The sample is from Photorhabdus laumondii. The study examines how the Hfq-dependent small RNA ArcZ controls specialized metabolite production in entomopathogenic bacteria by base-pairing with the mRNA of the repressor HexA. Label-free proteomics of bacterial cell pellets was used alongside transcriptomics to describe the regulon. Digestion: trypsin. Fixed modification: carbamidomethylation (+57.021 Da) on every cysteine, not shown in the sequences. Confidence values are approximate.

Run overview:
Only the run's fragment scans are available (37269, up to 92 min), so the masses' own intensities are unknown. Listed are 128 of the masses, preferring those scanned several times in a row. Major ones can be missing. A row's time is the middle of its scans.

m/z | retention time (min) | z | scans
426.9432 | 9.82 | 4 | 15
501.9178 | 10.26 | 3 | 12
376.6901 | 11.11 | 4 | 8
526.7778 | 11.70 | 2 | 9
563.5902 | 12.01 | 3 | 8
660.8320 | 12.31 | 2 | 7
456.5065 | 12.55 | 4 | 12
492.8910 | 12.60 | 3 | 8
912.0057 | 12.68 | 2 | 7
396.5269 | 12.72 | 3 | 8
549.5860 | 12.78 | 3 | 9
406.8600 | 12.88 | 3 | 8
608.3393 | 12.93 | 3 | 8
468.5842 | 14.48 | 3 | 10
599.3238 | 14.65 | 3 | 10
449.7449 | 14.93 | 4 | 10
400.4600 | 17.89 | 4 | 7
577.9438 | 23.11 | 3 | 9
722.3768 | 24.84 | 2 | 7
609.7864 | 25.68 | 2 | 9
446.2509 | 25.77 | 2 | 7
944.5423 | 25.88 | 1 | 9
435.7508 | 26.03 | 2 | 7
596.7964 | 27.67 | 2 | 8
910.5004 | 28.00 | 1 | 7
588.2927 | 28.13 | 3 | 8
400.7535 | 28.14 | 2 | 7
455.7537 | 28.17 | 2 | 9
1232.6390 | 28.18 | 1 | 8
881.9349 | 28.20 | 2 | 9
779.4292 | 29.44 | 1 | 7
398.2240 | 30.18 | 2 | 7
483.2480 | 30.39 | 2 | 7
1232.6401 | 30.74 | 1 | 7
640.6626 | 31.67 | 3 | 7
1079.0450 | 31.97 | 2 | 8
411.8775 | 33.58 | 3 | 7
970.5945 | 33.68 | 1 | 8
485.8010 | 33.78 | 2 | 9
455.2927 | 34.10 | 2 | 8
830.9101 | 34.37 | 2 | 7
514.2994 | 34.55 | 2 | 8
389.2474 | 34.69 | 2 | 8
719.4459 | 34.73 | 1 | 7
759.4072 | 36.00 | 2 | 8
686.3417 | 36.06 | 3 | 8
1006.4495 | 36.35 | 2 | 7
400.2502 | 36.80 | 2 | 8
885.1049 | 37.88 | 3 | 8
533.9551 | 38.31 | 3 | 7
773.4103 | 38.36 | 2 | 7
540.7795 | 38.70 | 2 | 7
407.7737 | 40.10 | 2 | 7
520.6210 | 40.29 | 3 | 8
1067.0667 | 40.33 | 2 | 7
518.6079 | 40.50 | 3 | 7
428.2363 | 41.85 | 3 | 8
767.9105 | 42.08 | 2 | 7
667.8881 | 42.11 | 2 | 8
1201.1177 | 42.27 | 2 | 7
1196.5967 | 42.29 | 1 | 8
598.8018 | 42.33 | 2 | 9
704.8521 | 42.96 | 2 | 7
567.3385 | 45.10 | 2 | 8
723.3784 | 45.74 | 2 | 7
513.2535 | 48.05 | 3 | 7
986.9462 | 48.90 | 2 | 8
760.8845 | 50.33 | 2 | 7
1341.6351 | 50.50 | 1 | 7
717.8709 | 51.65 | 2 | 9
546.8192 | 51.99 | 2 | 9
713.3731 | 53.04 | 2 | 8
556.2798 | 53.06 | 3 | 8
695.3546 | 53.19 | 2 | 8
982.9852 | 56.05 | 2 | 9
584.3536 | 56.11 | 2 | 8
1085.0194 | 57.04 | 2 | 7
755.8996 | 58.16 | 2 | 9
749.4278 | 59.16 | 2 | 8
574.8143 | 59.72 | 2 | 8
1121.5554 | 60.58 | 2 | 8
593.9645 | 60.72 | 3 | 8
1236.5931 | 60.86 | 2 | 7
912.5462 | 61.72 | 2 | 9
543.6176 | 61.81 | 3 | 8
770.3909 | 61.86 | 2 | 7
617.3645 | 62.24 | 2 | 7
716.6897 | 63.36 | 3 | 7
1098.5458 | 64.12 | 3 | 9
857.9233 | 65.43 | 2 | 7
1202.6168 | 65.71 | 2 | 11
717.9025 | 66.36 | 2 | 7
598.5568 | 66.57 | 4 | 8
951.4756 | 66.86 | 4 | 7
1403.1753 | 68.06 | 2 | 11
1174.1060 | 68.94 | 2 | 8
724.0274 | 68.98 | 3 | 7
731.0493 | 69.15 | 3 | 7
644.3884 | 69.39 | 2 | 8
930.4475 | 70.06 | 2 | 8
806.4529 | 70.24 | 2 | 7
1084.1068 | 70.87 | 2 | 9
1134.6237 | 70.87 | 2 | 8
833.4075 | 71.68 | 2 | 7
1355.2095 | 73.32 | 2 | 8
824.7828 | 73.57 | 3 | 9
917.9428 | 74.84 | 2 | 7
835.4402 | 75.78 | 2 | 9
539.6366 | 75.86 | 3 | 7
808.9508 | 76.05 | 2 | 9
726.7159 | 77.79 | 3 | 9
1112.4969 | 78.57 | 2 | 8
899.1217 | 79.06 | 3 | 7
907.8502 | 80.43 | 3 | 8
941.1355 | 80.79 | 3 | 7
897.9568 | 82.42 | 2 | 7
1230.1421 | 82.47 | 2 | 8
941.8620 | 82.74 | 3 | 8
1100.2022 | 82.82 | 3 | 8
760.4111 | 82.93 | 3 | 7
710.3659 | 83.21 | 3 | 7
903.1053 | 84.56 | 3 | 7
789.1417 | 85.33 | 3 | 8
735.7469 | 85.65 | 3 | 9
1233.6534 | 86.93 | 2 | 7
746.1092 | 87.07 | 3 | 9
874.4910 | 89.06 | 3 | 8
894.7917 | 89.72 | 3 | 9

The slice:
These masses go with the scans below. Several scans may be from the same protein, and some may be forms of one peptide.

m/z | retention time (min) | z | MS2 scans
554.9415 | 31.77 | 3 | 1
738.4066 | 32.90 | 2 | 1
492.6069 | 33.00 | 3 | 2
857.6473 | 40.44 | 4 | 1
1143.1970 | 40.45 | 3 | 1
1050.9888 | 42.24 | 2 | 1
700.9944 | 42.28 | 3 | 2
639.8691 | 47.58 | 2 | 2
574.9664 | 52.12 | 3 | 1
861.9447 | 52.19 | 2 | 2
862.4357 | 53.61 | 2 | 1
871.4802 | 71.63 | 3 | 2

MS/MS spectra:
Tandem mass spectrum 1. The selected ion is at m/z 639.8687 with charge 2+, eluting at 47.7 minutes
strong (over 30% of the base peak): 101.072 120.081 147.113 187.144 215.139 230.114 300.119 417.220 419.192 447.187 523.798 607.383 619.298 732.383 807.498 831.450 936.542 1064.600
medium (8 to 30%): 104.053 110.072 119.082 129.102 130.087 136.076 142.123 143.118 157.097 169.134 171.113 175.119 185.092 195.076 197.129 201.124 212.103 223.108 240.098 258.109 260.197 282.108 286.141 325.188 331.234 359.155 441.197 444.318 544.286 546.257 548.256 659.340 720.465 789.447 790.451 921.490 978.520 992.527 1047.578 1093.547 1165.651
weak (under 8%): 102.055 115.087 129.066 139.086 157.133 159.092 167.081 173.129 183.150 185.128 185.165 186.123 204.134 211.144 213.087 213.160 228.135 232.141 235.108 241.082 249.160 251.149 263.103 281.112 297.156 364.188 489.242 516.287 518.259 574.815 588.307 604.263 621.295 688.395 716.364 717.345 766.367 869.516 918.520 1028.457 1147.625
Ions assigned:
101.072  Q immonium
102.055  E immonium
129.102  y1-H2O
130.087  y1-NH3
136.076  Y immonium
147.113  y1
187.144  a2
197.129  b2-H2O
215.139  b2
260.197  y2
325.188  b3-H2O
331.234  y3
359.155  TQE internal
364.188  SLY internal
444.318  y4
523.798  y9-H2O++
574.815  y10-NH3++
607.383  y5
720.465  y6
807.498  y7
936.542  y8
1047.578  y9-NH3
1064.600  y9
1165.651  y10
Interpretation: ITQESLYLALK (almost certain)

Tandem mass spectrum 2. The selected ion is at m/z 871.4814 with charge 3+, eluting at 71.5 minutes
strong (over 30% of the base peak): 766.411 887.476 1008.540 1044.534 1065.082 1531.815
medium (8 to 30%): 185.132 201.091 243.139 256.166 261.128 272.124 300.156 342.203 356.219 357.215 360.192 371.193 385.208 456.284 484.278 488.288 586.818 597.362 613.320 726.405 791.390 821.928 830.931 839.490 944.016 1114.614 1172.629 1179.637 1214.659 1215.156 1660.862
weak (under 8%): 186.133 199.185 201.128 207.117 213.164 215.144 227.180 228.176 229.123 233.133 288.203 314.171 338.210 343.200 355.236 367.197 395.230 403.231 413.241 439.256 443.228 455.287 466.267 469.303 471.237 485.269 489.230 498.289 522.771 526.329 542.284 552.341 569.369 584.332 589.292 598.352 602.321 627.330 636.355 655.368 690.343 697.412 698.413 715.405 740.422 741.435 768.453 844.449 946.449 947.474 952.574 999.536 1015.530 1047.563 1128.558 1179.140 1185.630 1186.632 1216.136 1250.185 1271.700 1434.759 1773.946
Ions assigned:
199.185  II-CO internal
201.091  AE internal
201.128  VT internal
213.164  VL internal
215.144  LE-CO internal
227.180  II internal
228.176  VK internal
229.123  EV internal
233.133  PY-CO internal
243.139  LE internal
256.166  b3
261.128  PY internal
272.124  AAE internal
300.156  AEV internal
338.210  LEI-H2O internal
342.203  EVL internal
343.200  EVL internal iso1
356.219  LEI internal
357.215  a4
360.192  PYV internal
367.197  b4-H2O
371.193  AAEV internal
385.208  b4
403.231  y3
413.241  AEVL internal
455.287  VLEI internal
456.284  a5
466.267  b5-H2O
469.303  LEII internal
484.278  b5
485.269  EIIE internal
488.288  PYVK internal
489.230  EPYV internal
522.771  y10++
569.369  a6
586.818  y11++
589.292  y5
597.362  b6
636.355  y12++
690.343  y6
698.413  a7
726.405  b7
766.411  y14++
791.390  y7
821.928  y15-H2O++
830.931  y15++
839.490  b8
887.476  y16++
944.016  y17++
947.474  y9
952.574  b9
999.536  y18-H2O++
1008.540  y18++
1044.534  y10
1065.082  y19++
1114.614  y20++
1172.629  y11
1179.140  y21++
1179.637  y21++ iso1
1214.659  y22++
1215.156  y22++ iso1
1250.185  y23++
1271.700  y12
1434.759  y13
1531.815  y14
1660.862  y15
1773.946  y16
Interpretation: LAAEVLEIIEPYVKPGVTTGELDR (almost certain)

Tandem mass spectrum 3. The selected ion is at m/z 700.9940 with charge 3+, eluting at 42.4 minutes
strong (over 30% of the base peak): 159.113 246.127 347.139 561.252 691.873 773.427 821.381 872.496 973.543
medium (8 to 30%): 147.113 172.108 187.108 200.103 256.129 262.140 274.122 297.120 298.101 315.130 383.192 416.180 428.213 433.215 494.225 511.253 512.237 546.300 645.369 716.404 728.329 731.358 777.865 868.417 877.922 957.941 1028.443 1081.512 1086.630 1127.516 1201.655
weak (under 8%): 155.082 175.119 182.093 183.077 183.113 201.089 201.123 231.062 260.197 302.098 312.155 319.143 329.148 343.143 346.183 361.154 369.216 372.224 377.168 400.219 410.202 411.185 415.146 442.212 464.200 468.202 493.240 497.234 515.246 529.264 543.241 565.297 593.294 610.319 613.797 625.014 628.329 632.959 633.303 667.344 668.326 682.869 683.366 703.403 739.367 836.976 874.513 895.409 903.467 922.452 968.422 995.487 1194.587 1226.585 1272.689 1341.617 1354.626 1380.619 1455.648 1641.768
Ions assigned:
147.113  y1
159.113  a2
187.108  b2
262.140  y2
319.143  a3
329.148  VND internal
343.143  CIS-H2O internal
347.139  b3
361.154  CIS internal
377.168  y3
415.146  PSDD internal
416.180  SVND internal
442.212  b4-H2O
464.200  y4
468.202  CHGI internal
543.241  y5-H2O
561.252  y5
613.797  y11++
728.329  y13++
731.358  y7
777.865  y14++
821.381  y15++
868.417  y8
877.922  y16++
957.941  y17++
1028.443  y9
1127.516  y10
1226.585  y11
1341.617  y12
1455.648  y13
1641.768  y15
Interpretation: SVCISVNDVVCHGIPSDDK (almost certain)
Apparently also in the isolation window: QADLTVGAVLSGNR (2+, m/z 700.88): y1 175.119, b2 200.103, b3 315.130, y3 346.183, b4 428.213, y4 433.215, b5 529.264, y5 546.300, b6 628.329, y6 645.369, y7 716.404, y8 773.427, y9 872.496, y10 973.543, y11 1086.630, y12 1201.655, y13 1272.689

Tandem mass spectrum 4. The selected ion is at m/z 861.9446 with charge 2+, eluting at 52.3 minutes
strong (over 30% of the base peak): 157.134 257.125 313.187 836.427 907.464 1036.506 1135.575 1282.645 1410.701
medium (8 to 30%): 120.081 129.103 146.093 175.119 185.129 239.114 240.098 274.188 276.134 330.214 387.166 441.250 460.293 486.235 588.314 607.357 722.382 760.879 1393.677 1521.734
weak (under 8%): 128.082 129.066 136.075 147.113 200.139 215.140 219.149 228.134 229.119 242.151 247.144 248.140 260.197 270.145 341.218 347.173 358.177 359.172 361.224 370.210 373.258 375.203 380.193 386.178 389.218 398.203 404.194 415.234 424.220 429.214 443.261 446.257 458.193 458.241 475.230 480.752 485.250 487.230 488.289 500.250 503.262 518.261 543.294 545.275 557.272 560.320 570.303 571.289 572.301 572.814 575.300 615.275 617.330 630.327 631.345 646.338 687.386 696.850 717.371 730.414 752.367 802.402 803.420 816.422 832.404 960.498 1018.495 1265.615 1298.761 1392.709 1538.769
Ions assigned:
120.081  F immonium
157.134  a2
175.119  y1
185.129  b2
219.149  FV-CO internal
229.119  VE internal
242.151  IQ internal
247.144  FV internal
248.140  QF-CO internal
257.125  QQ internal
274.188  y2
276.134  QF internal
313.187  b3
370.210  IQQ internal
373.258  y3
375.203  QFV internal
404.194  QQF internal
424.220  b4-NH3
441.250  b4
443.261  y4-NH3
460.293  y4
503.262  QQFV internal
560.320  a5
570.303  b5-H2O
571.289  b5-NH3
572.301  b5-NH3 iso1
588.314  b5
607.357  y5
687.386  b6
696.850  y12-H2O++
722.382  y6
760.879  y13-H2O++
816.422  b7
836.427  y7
907.464  y8
1018.495  y9-H2O
1036.506  y9
1135.575  y10
1265.615  y11-NH3
1282.645  y11
1393.677  y12-NH3
1410.701  y12
1521.734  y13-NH3
1538.769  y13
Interpretation: AIQQFVEANDFSVVR (almost certain)

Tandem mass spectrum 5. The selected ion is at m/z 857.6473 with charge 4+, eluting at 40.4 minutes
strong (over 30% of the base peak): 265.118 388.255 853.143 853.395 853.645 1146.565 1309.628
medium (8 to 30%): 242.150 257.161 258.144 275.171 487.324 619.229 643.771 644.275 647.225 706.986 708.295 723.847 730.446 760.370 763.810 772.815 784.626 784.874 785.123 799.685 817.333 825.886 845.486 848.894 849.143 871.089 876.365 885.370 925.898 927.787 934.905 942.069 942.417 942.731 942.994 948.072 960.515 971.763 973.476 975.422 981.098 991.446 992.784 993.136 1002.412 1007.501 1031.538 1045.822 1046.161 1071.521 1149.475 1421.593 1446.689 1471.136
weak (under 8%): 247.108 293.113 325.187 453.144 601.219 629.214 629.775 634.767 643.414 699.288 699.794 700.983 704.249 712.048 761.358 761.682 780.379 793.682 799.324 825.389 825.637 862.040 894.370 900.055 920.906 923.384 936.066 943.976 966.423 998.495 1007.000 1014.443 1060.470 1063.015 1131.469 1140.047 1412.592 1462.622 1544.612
Ions assigned:
242.150  LQ internal
257.161  y2-H2O
258.144  y2-NH3
265.118  a2
275.171  y2
293.113  b2
325.187  PQV internal
388.255  y3
453.144  b3
487.324  y4
619.229  a5
629.214  b5-H2O
634.767  b12-H2O++
643.414  y6
643.771  b12++
644.275  b12++ iso1
647.225  b5
699.288  b13-H2O++
699.794  b13-H2O++ iso1
704.249  b6
706.986  b19+++
708.295  b13++
723.847  y13++
730.446  y7
760.370  y20+++
763.810  b14-H2O++
772.815  b14++
784.626  y29++++
784.874  y29++++ iso1
785.123  y29++++ iso2
799.324  b7-H2O
799.685  b21+++
817.333  b7
825.389  y30++++
825.637  y30++++ iso1
825.886  y30++++ iso2
853.143  precursor-H2O++++
853.395  precursor-NH3++++
853.645  precursor-NH3++++ iso1
871.089  y24+++
876.365  b16-H2O++
885.370  b16++
900.055  b24+++
925.898  b17-H2O++
927.787  y26+++
934.905  b17++
948.072  b26+++
973.476  y27+++
991.446  b18++
998.495  y18-NH3++
1002.412  b10
1007.000  y18++
1007.501  y18++ iso1
1031.538  y10
1045.822  y29+++
1046.161  y29+++ iso1
1063.015  y19-NH3++
1071.521  y19++
1131.469  b11-H2O
1140.047  y20++
1146.565  y11
1149.475  b11
1309.628  y12
1412.592  b26-H2O++
1421.593  b26++
1446.689  y13
1462.622  b27-NH3++
1471.136  b27++
1544.612  b14
Interpretation: EYCGHGIGAGFHEEPQVLHYDADDSGVVLQK (almost certain)

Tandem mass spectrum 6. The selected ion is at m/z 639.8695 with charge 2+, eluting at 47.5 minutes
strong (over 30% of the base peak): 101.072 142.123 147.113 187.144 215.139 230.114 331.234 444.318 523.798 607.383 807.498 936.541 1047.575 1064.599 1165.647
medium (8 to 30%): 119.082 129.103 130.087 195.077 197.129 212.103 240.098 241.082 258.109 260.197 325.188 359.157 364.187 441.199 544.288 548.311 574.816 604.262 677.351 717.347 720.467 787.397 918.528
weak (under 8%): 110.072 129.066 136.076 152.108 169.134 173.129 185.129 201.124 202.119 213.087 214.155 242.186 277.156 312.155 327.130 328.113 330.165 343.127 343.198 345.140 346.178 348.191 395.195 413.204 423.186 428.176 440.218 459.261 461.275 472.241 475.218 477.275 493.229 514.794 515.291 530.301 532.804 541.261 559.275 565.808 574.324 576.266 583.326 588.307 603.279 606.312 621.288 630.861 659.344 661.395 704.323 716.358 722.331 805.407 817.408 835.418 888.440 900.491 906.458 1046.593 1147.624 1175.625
Same precursor as scan 1 and at about the same time. The peaks in common include scan 1's y3, y4, y5, y6, y7, y8, y9 and y10.
Ions assigned:
101.072  Q immonium
129.103  y1-H2O
130.087  y1-NH3
136.076  Y immonium
147.113  y1
173.129  SL-CO internal
185.129  LA internal
187.144  a2
197.129  b2-H2O
201.124  SL internal
202.119  TQ-CO internal
212.103  TQ-H2O internal
215.139  b2
230.114  TQ internal
240.098  QE-H2O internal
242.186  y2-H2O
258.109  QE internal
260.197  y2
277.156  LY internal
312.155  ESL-H2O internal
325.188  b3-H2O
327.130  QES-H2O internal
330.165  ESL internal
331.234  y3
343.198  b3
345.140  QES internal
346.178  SLY-H2O internal
348.191  YLA internal
359.157  TQE internal
364.187  SLY internal
444.318  y4
461.275  LYLA internal
472.241  b4
477.275  SLYL internal
493.229  ESLY internal
523.798  y9-H2O++
532.804  y9++
541.261  b5-H2O
559.275  b5
574.324  y10-H2O++
574.816  y10-NH3++
583.326  y10++
607.383  y5
630.861  precursor-H2O++
720.467  y6
807.498  y7
817.408  b7-H2O
835.418  b7
918.528  y8-H2O
936.541  y8
1046.593  y9-H2O
1047.575  y9-NH3
1064.599  y9
1165.647  y10
Interpretation: ITQESLYLALK (almost certain)

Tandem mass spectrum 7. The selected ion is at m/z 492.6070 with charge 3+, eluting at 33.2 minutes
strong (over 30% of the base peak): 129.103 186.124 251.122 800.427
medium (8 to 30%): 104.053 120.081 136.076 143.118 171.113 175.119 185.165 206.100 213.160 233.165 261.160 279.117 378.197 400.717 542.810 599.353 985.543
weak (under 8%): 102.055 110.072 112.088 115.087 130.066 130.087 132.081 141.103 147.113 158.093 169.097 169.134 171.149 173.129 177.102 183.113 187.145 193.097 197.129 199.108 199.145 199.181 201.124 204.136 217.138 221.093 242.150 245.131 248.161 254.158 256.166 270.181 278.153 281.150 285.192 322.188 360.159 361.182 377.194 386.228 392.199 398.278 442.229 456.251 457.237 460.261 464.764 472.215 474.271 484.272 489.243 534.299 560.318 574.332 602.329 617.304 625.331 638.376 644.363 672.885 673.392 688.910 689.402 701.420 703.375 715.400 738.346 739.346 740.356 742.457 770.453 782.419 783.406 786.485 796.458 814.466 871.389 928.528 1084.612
Ions assigned:
102.055  E immonium
104.053  M immonium
112.088  R-NH3 immonium
120.081  F immonium
158.093  y1-NH3
171.113  PT-CO internal
175.119  y1
185.165  IV-CO internal
186.124  GK internal
199.108  PT internal
213.160  IV internal
233.165  FI-CO internal
242.150  IQ internal
251.122  a2
261.160  FI internal
270.181  IVG internal
279.117  b2
285.192  VGK internal
361.182  y3
392.199  b3
398.278  IVGK internal
400.717  y7++
456.251  y8-NH3++
464.764  y8++
472.215  y4-NH3
484.272  y9-H2O++
489.243  y4
534.299  y10-NH3++
542.810  y10++
599.353  y11++
602.329  y5
672.885  y12++
673.392  y12++ iso1
703.375  y6
782.419  y7-H2O
783.406  y7-NH3
800.427  y7
928.528  y8
985.543  y9
1084.612  y10
Interpretation: MFIVGKPTIQGER (almost certain)

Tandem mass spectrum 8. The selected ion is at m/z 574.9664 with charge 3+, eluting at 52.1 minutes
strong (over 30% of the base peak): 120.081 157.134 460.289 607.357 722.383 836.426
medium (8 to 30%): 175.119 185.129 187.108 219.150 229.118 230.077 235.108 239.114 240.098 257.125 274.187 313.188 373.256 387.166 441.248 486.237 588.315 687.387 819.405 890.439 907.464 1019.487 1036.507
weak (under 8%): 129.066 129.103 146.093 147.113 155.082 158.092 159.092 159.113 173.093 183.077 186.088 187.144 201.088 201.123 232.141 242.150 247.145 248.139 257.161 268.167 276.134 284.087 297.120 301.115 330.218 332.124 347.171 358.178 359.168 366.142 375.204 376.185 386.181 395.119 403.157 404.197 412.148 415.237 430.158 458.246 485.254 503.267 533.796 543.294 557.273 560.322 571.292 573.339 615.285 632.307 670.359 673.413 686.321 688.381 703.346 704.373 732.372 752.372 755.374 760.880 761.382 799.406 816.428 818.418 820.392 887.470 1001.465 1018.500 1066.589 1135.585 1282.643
The same neutral mass as scan 4, at another charge and at about the same time. Shared peaks include scan 4's y4, y5, y6, y7, y8, y9, y10 and y11.
Ions assigned:
120.081  F immonium
157.134  a2
158.092  y1-NH3
159.113  SV-CO internal
173.093  EA-CO internal
175.119  y1
183.077  EA-H2O internal
185.129  b2
186.088  AN internal
187.108  SV internal
201.088  EA internal
201.123  VE-CO internal
219.150  FV-CO internal
229.118  VE internal
230.077  ND internal
235.108  FS internal
242.150  IQ internal
247.145  FV internal
248.139  QF-CO internal
257.125  QQ internal
257.161  y2-NH3
274.187  y2
276.134  QF internal
301.115  AND internal
313.188  b3
358.178  FVE-H2O internal
373.256  y3
375.204  QFV internal
376.185  FVE internal
404.197  QQF internal
430.158  EAND internal
441.248  b4
460.289  y4
503.267  QQFV internal
560.322  a5
571.292  b5-NH3
588.315  b5
607.357  y5
670.359  b6-NH3
687.387  b6
688.381  b6 iso1
704.373  y6-H2O
722.383  y6
760.880  y13-H2O++
761.382  y13-H2O++ iso1
799.406  b7-NH3
816.428  b7
818.418  y7-H2O
819.405  y7-NH3
836.426  y7
887.470  b8
890.439  y8-NH3
907.464  y8
1018.500  y9-H2O
1019.487  y9-NH3
1036.507  y9
1135.585  y10
1282.643  y11
Interpretation: AIQQFVEANDFSVVR (almost certain)

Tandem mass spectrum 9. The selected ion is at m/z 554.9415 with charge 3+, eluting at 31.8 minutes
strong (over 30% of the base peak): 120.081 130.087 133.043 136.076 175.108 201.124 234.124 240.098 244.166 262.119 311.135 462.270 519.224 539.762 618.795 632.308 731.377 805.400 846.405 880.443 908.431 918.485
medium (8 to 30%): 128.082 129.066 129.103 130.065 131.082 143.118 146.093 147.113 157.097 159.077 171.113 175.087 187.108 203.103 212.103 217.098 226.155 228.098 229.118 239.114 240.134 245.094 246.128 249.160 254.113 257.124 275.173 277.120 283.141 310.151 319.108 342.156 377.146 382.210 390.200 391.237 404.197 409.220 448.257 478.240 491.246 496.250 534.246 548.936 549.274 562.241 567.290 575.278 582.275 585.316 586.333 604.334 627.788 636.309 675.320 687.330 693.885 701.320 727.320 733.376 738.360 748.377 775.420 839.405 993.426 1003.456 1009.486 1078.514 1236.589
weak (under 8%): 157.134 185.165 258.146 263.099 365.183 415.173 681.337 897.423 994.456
Ions assigned:
120.081  F immonium
129.103  y1-H2O
130.087  y1-NH3
133.043  C(cam) immonium
136.076  Y immonium
147.113  y1
226.155  y2-H2O
239.114  b2-H2O
240.098  b2-NH3
240.134  AVS-H2O internal
244.166  y2
257.124  b2
258.146  AVS internal
310.151  b3-H2O
311.135  b3-NH3
319.108  SAC internal
342.156  HGF internal
391.237  y3
409.220  b4-H2O
415.173  GYHG internal
448.257  y4
496.250  b5-H2O
539.762  y9++
548.936  precursor-H2O+++
549.274  precursor-NH3+++
567.290  b6-H2O
575.278  y10++
618.795  y11++
627.788  b12-H2O++
701.320  b13-H2O++
727.320  b7-H2O
748.377  y6
805.400  y7
897.423  b9-H2O
918.485  y8
1078.514  b10
1236.589  y11
Interpretation: QQAVSACLGYHGFPK (almost certain)
Apparently also in the isolation window: VEFEITDGAK (2+, m/z 554.78): b2 229.118, y3 275.173, y4 390.200, y5 491.246, y6 604.334, y7 733.376, y8 880.443, y9 1009.486

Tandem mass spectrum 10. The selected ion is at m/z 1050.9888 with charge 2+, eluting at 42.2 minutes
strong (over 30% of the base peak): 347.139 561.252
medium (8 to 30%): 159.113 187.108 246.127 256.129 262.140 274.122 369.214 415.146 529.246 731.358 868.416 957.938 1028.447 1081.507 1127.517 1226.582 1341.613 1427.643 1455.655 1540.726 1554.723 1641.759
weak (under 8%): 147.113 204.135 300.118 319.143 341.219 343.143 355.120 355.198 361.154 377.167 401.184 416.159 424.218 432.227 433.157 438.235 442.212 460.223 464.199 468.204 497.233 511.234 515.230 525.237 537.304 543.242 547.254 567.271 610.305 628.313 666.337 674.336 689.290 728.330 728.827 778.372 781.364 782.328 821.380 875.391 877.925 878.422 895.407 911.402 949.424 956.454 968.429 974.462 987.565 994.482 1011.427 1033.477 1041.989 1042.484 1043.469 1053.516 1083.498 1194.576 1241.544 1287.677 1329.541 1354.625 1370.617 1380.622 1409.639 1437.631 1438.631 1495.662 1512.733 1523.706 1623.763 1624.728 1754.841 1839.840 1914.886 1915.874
Same neutral mass as scan 3, at another charge and at about the same time. The peaks in common include that scan's y11, y12, y13, y13++, y15, y15++, y16++ and y17++.
Ions assigned:
147.113  y1
159.113  a2
187.108  b2
246.127  CI-CO internal
262.140  y2
274.122  CI internal
300.118  PSD internal
319.143  a3
343.143  CIS-H2O internal
347.139  b3
355.120  CHG internal
355.198  GIPS internal
361.154  CIS internal
377.167  y3
415.146  PSDD internal
432.227  a4
442.212  b4-H2O
460.223  b4
464.199  y4
468.204  CHGI internal
529.246  b5-H2O
543.242  y5-H2O
547.254  b5
561.252  y5
628.313  b6-H2O
674.336  y6
728.330  y13++
728.827  y13++ iso1
731.358  y7
821.380  y15++
868.416  y8
875.391  b8
877.925  y16++
878.422  y16++ iso1
949.424  y17-NH3++
956.454  b9-H2O
957.938  y17++
974.462  b9
1011.427  y9-NH3
1028.447  y9
1041.989  precursor-H2O++
1042.484  precursor-NH3++
1127.517  y10
1226.582  y11
1341.613  y12
1370.617  b12
1409.639  b13-H2O
1427.643  b13
1438.631  y13-NH3
1455.655  y13
1512.733  a14
1523.706  b14-NH3
1540.726  b14
1554.723  y14
1624.728  y15-NH3
1641.759  y15
1754.841  y16
1839.840  b17
1914.886  y17
1915.874  y17 iso1
Interpretation: SVCISVNDVVCHGIPSDDK (almost certain)

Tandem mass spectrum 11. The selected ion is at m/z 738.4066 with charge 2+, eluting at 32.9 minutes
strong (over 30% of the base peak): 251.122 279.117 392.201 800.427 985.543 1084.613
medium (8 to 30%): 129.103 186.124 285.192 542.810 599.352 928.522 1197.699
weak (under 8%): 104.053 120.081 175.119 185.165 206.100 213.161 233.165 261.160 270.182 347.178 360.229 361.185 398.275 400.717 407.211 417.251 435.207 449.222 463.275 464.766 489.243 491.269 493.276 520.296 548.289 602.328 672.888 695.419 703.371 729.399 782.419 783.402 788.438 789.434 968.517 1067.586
Same neutral mass as scan 7, in a different charge state and at about the same time. The peaks in common include scan 7's y7++, y8, y8++, y9, y10, y10++, y11++ and y12++.
Ions assigned:
104.053  M immonium
120.081  F immonium
175.119  y1
185.165  IV-CO internal
186.124  GK internal
213.161  IV internal
233.165  FI-CO internal
251.122  a2
261.160  FI internal
270.182  IVG internal
279.117  b2
285.192  VGK internal
360.229  FIV internal
361.185  y3
392.201  b3
398.275  IVGK internal
400.717  y7++
417.251  FIVG internal
463.275  a4
464.766  y8++
489.243  y4
491.269  b4
493.276  y9++
520.296  a5
542.810  y10++
548.289  b5
599.352  y11++
602.328  y5
672.888  y12++
703.371  y6
729.399  precursor-H2O++
782.419  y7-H2O
783.402  y7-NH3
800.427  y7
928.522  y8
968.517  y9-NH3
985.543  y9
1067.586  y10-NH3
1084.613  y10
1197.699  y11
Interpretation: MFIVGKPTIQGER (almost certain)

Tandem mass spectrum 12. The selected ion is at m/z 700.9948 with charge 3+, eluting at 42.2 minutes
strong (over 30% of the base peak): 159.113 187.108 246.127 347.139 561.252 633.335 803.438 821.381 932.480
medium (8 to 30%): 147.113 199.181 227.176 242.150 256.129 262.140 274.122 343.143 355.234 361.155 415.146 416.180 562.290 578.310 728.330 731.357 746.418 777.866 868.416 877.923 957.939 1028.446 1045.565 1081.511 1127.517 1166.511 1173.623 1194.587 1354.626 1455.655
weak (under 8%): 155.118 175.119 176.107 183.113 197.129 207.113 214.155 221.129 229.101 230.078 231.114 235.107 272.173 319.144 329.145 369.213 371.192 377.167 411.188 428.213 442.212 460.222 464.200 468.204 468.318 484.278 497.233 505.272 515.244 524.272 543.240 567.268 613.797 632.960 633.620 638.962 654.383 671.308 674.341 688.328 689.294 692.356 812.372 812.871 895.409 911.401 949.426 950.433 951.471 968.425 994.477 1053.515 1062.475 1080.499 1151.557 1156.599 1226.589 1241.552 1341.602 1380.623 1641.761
The same neutral mass as scan 10, at another charge and at about the same time. Shared peaks include that scan's y11, y12, y13, y13++, y15, y15++, y16++ and y17++.
Ions assigned:
147.113  y1
159.113  a2
187.108  b2
230.078  ND internal
246.127  CI-CO internal
262.140  y2
274.122  CI internal
319.144  a3
329.145  VND internal
343.143  CIS-H2O internal
347.139  b3
361.155  CIS internal
377.167  y3
415.146  PSDD internal
416.180  SVND internal
428.213  VNDV internal
442.212  b4-H2O
460.222  b4
464.200  y4
468.204  CHGI internal
543.240  y5-H2O
561.252  y5
613.797  y11++
638.962  y17+++
671.308  y12++
674.341  y6
728.330  y13++
731.357  y7
777.866  y14++
812.372  y15-H2O++
812.871  y15-NH3++
821.381  y15++
868.416  y8
877.923  y16++
949.426  y17-NH3++
957.939  y17++
1028.446  y9
1127.517  y10
1226.589  y11
1341.602  y12
1455.655  y13
1641.761  y15
Interpretation: SVCISVNDVVCHGIPSDDK (almost certain)
Apparently also in the isolation window: IIQLEGIAGTSAAR (2+, m/z 700.40): y1 175.119, b2 227.176, b3 355.234, b4 468.318, y5 505.272, y6 562.290, y7 633.335, b6 654.383, y8 746.418, y9 803.438, y10 932.480, y11 1045.565, y12 1173.623

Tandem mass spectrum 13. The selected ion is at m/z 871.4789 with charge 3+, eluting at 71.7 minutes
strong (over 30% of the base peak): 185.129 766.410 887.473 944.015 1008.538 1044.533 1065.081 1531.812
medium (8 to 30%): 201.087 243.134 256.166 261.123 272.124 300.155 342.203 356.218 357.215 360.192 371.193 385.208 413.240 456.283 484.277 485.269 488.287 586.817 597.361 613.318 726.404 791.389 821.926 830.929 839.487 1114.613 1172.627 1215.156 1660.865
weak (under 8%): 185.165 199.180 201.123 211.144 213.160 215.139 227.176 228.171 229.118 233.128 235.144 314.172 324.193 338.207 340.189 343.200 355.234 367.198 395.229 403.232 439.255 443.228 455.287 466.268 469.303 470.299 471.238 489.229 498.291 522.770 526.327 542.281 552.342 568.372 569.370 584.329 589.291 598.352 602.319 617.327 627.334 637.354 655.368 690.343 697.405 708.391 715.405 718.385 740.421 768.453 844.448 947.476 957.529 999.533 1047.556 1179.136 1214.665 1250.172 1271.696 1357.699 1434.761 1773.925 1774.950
Same precursor as scan 2 and at about the same time. The peaks in common include that scan's y16, y16++, y17++, y18++, y19++, y20++, y21++ and y23++.
Ions assigned:
185.129  b2
185.165  VL-CO internal
199.180  II-CO internal
201.087  AE internal
201.123  VT internal
213.160  VL internal
215.139  LE-CO internal
227.176  II internal
228.171  a3
229.118  EV internal
233.128  PY-CO internal
243.134  LE internal
256.166  b3
261.123  PY internal
272.124  AAE internal
300.155  AEV internal
324.193  EVL-H2O internal
338.207  LEI-H2O internal
340.189  IEP internal
342.203  EVL internal
343.200  EVL internal iso1
356.218  LEI internal
357.215  a4
360.192  PYV internal
367.198  b4-H2O
371.193  AAEV internal
385.208  b4
403.232  y3
413.240  AEVL internal
455.287  VLEI internal
456.283  a5
466.268  b5-H2O
469.303  LEII internal
470.299  LEII internal iso1
471.238  EVLE internal
484.277  b5
488.287  PYVK internal
489.229  EPYV internal
522.770  y10++
569.370  a6
586.817  y11++
589.291  y5
597.361  b6
690.343  y6
708.391  b7-H2O
726.404  b7
766.410  y14++
791.389  y7
821.926  y15-H2O++
830.929  y15++
839.487  b8
887.473  y16++
944.015  y17++
947.476  y9
999.533  y18-H2O++
1008.538  y18++
1044.533  y10
1065.081  y19++
1114.613  y20++
1172.627  y11
1179.136  y21++
1250.172  y23++
1271.696  y12
1434.761  y13
1531.812  y14
1660.865  y15
1773.925  y16
1774.950  y16 iso1
Interpretation: LAAEVLEIIEPYVKPGVTTGELDR (almost certain)

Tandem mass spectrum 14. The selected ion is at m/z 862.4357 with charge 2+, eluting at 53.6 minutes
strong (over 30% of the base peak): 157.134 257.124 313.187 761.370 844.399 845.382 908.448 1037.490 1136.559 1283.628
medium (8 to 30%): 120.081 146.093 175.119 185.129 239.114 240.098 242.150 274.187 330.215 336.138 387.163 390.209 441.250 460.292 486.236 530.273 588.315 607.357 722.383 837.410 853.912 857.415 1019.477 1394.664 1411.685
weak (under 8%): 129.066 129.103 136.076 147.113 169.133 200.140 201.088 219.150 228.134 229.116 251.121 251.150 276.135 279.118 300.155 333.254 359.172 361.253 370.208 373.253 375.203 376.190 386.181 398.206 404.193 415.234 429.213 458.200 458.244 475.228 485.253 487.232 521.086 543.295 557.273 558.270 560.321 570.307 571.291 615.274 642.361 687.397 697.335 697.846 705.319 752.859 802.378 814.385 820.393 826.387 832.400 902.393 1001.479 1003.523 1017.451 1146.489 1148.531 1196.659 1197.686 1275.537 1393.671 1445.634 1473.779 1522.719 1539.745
Compared with scan 8, this peptide measures about 0.98 Da heavier. Recurring here: that scan's b4, b5, y1, y2, y3, y4, y5 and y6. Moved by the same mass: scan 8's y7 to 837.410, y8 to 908.448, y9 to 1037.490, y10 to 1136.559, y11 to 1283.628.
Ions assigned:
120.081  F immonium
157.134  a2
175.119  y1
185.129  b2
201.088  EA internal
229.116  VE internal
242.150  IQ internal
257.124  QQ internal
274.187  y2
276.135  QF internal
300.155  VEA internal
313.187  b3
370.208  IQQ internal
373.253  y3
375.203  QFV internal
376.190  FVE internal
404.193  QQF internal
441.250  b4
460.292  y4
560.321  a5
570.307  b5-H2O
571.291  b5-NH3
588.315  b5
607.357  y5
697.335  y12-H2O++
697.846  y12-H2O++ iso1
722.383  y6
761.370  y13-H2O++
837.410  y7
908.448  y8
1019.477  y9-H2O
1037.490  y9
1136.559  y10
1283.628  y11
1393.671  y12-H2O
1394.664  y12-NH3
1411.685  y12
1522.719  y13-NH3
1539.745  y13
Interpretation: AIQQFVEAN[Deamidated]DFSVVR (almost certain)

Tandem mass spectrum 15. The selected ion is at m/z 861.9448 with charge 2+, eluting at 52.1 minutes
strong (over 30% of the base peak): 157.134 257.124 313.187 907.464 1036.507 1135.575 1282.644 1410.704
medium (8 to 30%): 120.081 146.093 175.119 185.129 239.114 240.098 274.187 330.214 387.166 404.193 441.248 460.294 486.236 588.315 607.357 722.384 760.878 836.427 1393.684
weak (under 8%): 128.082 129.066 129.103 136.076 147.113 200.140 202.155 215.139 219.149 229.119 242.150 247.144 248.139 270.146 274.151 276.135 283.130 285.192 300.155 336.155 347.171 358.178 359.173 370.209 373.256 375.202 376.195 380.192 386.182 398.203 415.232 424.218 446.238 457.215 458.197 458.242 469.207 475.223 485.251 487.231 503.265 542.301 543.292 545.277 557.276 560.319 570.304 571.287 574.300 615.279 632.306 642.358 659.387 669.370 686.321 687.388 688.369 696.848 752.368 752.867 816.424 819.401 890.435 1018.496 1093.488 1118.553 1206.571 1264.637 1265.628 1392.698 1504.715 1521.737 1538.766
Same precursor as scan 4 and at about the same time. Recurring here: that scan's y6, y7, y8, y9, y10, y11, y12 and y13.
Ions assigned:
120.081  F immonium
157.134  a2
175.119  y1
185.129  b2
219.149  FV-CO internal
229.119  VE internal
242.150  IQ internal
247.144  FV internal
248.139  QF-CO internal
257.124  QQ internal
274.187  y2
276.135  QF internal
285.192  a3
300.155  VEA internal
313.187  b3
370.209  IQQ internal
373.256  y3
375.202  QFV internal
404.193  QQF internal
424.218  b4-NH3
441.248  b4
503.265  QQFV internal
560.319  a5
570.304  b5-H2O
571.287  b5-NH3
588.315  b5
607.357  y5
659.387  a6
669.370  b6-H2O
687.388  b6
696.848  y12-H2O++
722.384  y6
760.878  y13-H2O++
816.424  b7
819.401  y7-NH3
836.427  y7
890.435  y8-NH3
907.464  y8
1018.496  y9-H2O
1036.507  y9
1118.553  y10-NH3
1135.575  y10
1264.637  y11-H2O
1265.628  y11-NH3
1282.644  y11
1392.698  y12-H2O
1393.684  y12-NH3
1410.704  y12
1521.737  y13-NH3
1538.766  y13
Interpretation: AIQQFVEANDFSVVR (almost certain)

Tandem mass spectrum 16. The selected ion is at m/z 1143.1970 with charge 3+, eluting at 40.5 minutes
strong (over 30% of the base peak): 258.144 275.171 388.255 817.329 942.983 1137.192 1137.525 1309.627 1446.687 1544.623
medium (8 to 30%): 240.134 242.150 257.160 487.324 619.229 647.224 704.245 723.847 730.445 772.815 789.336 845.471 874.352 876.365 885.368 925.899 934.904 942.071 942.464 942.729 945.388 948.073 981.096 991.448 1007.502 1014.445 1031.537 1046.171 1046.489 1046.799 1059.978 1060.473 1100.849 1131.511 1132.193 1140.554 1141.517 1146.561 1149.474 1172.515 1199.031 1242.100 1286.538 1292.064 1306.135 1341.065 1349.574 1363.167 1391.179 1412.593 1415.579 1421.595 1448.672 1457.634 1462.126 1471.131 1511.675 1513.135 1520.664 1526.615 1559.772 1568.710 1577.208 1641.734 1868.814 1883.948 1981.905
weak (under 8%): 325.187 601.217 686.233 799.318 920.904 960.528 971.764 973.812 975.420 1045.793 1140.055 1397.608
The same neutral mass as scan 5, in a different charge state and at about the same time. Recurring here: scan 5's y4, y7, y10, y11, y12, y13, y13++ and y20++.
Ions assigned:
242.150  LQ internal
257.160  y2-H2O
258.144  y2-NH3
275.171  y2
325.187  PQV internal
388.255  y3
487.324  y4
619.229  a5
647.224  b5
686.233  b6-H2O
704.245  b6
723.847  y13++
730.445  y7
772.815  b14++
789.336  a7
799.318  b7-H2O
817.329  b7
845.471  y8
874.352  b8
876.365  b16-H2O++
885.368  b16++
925.899  b17-H2O++
934.904  b17++
945.388  b9
991.448  b18++
1031.537  y10
1059.978  b19++
1060.473  b19++ iso1
1137.192  precursor-H2O+++
1137.525  precursor-NH3+++
1140.055  y20++
1140.554  y20++ iso1
1141.517  b20++
1146.561  y11
1149.474  b11
1199.031  b21++
1242.100  y22++
1286.538  b12
1292.064  b23++
1306.135  y24++
1309.627  y12
1341.065  b24-NH3++
1349.574  b24++
1391.179  y26++
1412.593  b26-H2O++
1415.579  b13
1421.595  b26++
1446.687  y13
1462.126  b27-H2O++
1471.131  b27++
1520.664  b28++
1526.615  b14-H2O
1544.623  b14
1559.772  y14
1577.208  b29++
1868.814  b17
1883.948  y17
1981.905  b18
Interpretation: EYCGHGIGAGFHEEPQVLHYDADDSGVVLQK (almost certain)

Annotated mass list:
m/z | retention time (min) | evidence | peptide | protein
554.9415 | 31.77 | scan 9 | QQAVSACLGYHGFPK | map
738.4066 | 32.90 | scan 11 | MFIVGKPTIQGER | map
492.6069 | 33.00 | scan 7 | MFIVGKPTIQGER | map
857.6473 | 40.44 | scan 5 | EYCGHGIGAGFHEEPQVLHYDADDSGVVLQK | map
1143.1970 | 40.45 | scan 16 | EYCGHGIGAGFHEEPQVLHYDADDSGVVLQK | map
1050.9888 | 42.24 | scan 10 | SVCISVNDVVCHGIPSDDK | map
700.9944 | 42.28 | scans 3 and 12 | SVCISVNDVVCHGIPSDDK | map
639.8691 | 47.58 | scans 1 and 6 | ITQESLYLALK | map
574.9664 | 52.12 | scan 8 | AIQQFVEANDFSVVR | map
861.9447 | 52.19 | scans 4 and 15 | AIQQFVEANDFSVVR | map
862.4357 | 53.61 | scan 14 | AIQQFVEAN[Deamidated]DFSVVR | map
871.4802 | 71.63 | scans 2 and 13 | LAAEVLEIIEPYVKPGVTTGELDR | map

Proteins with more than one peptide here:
- Scans 1, 2, 3, 4, 5, 6, 7, 8, 9, 10, 11, 12, 13, 14, 15 and 16: 7 peptides of Methionine aminopeptidase (map, A0A6L9JJZ3). These scans cover residues 20-43, 53-86, 112-124, 128-138 and 152-197 of its 265 residues.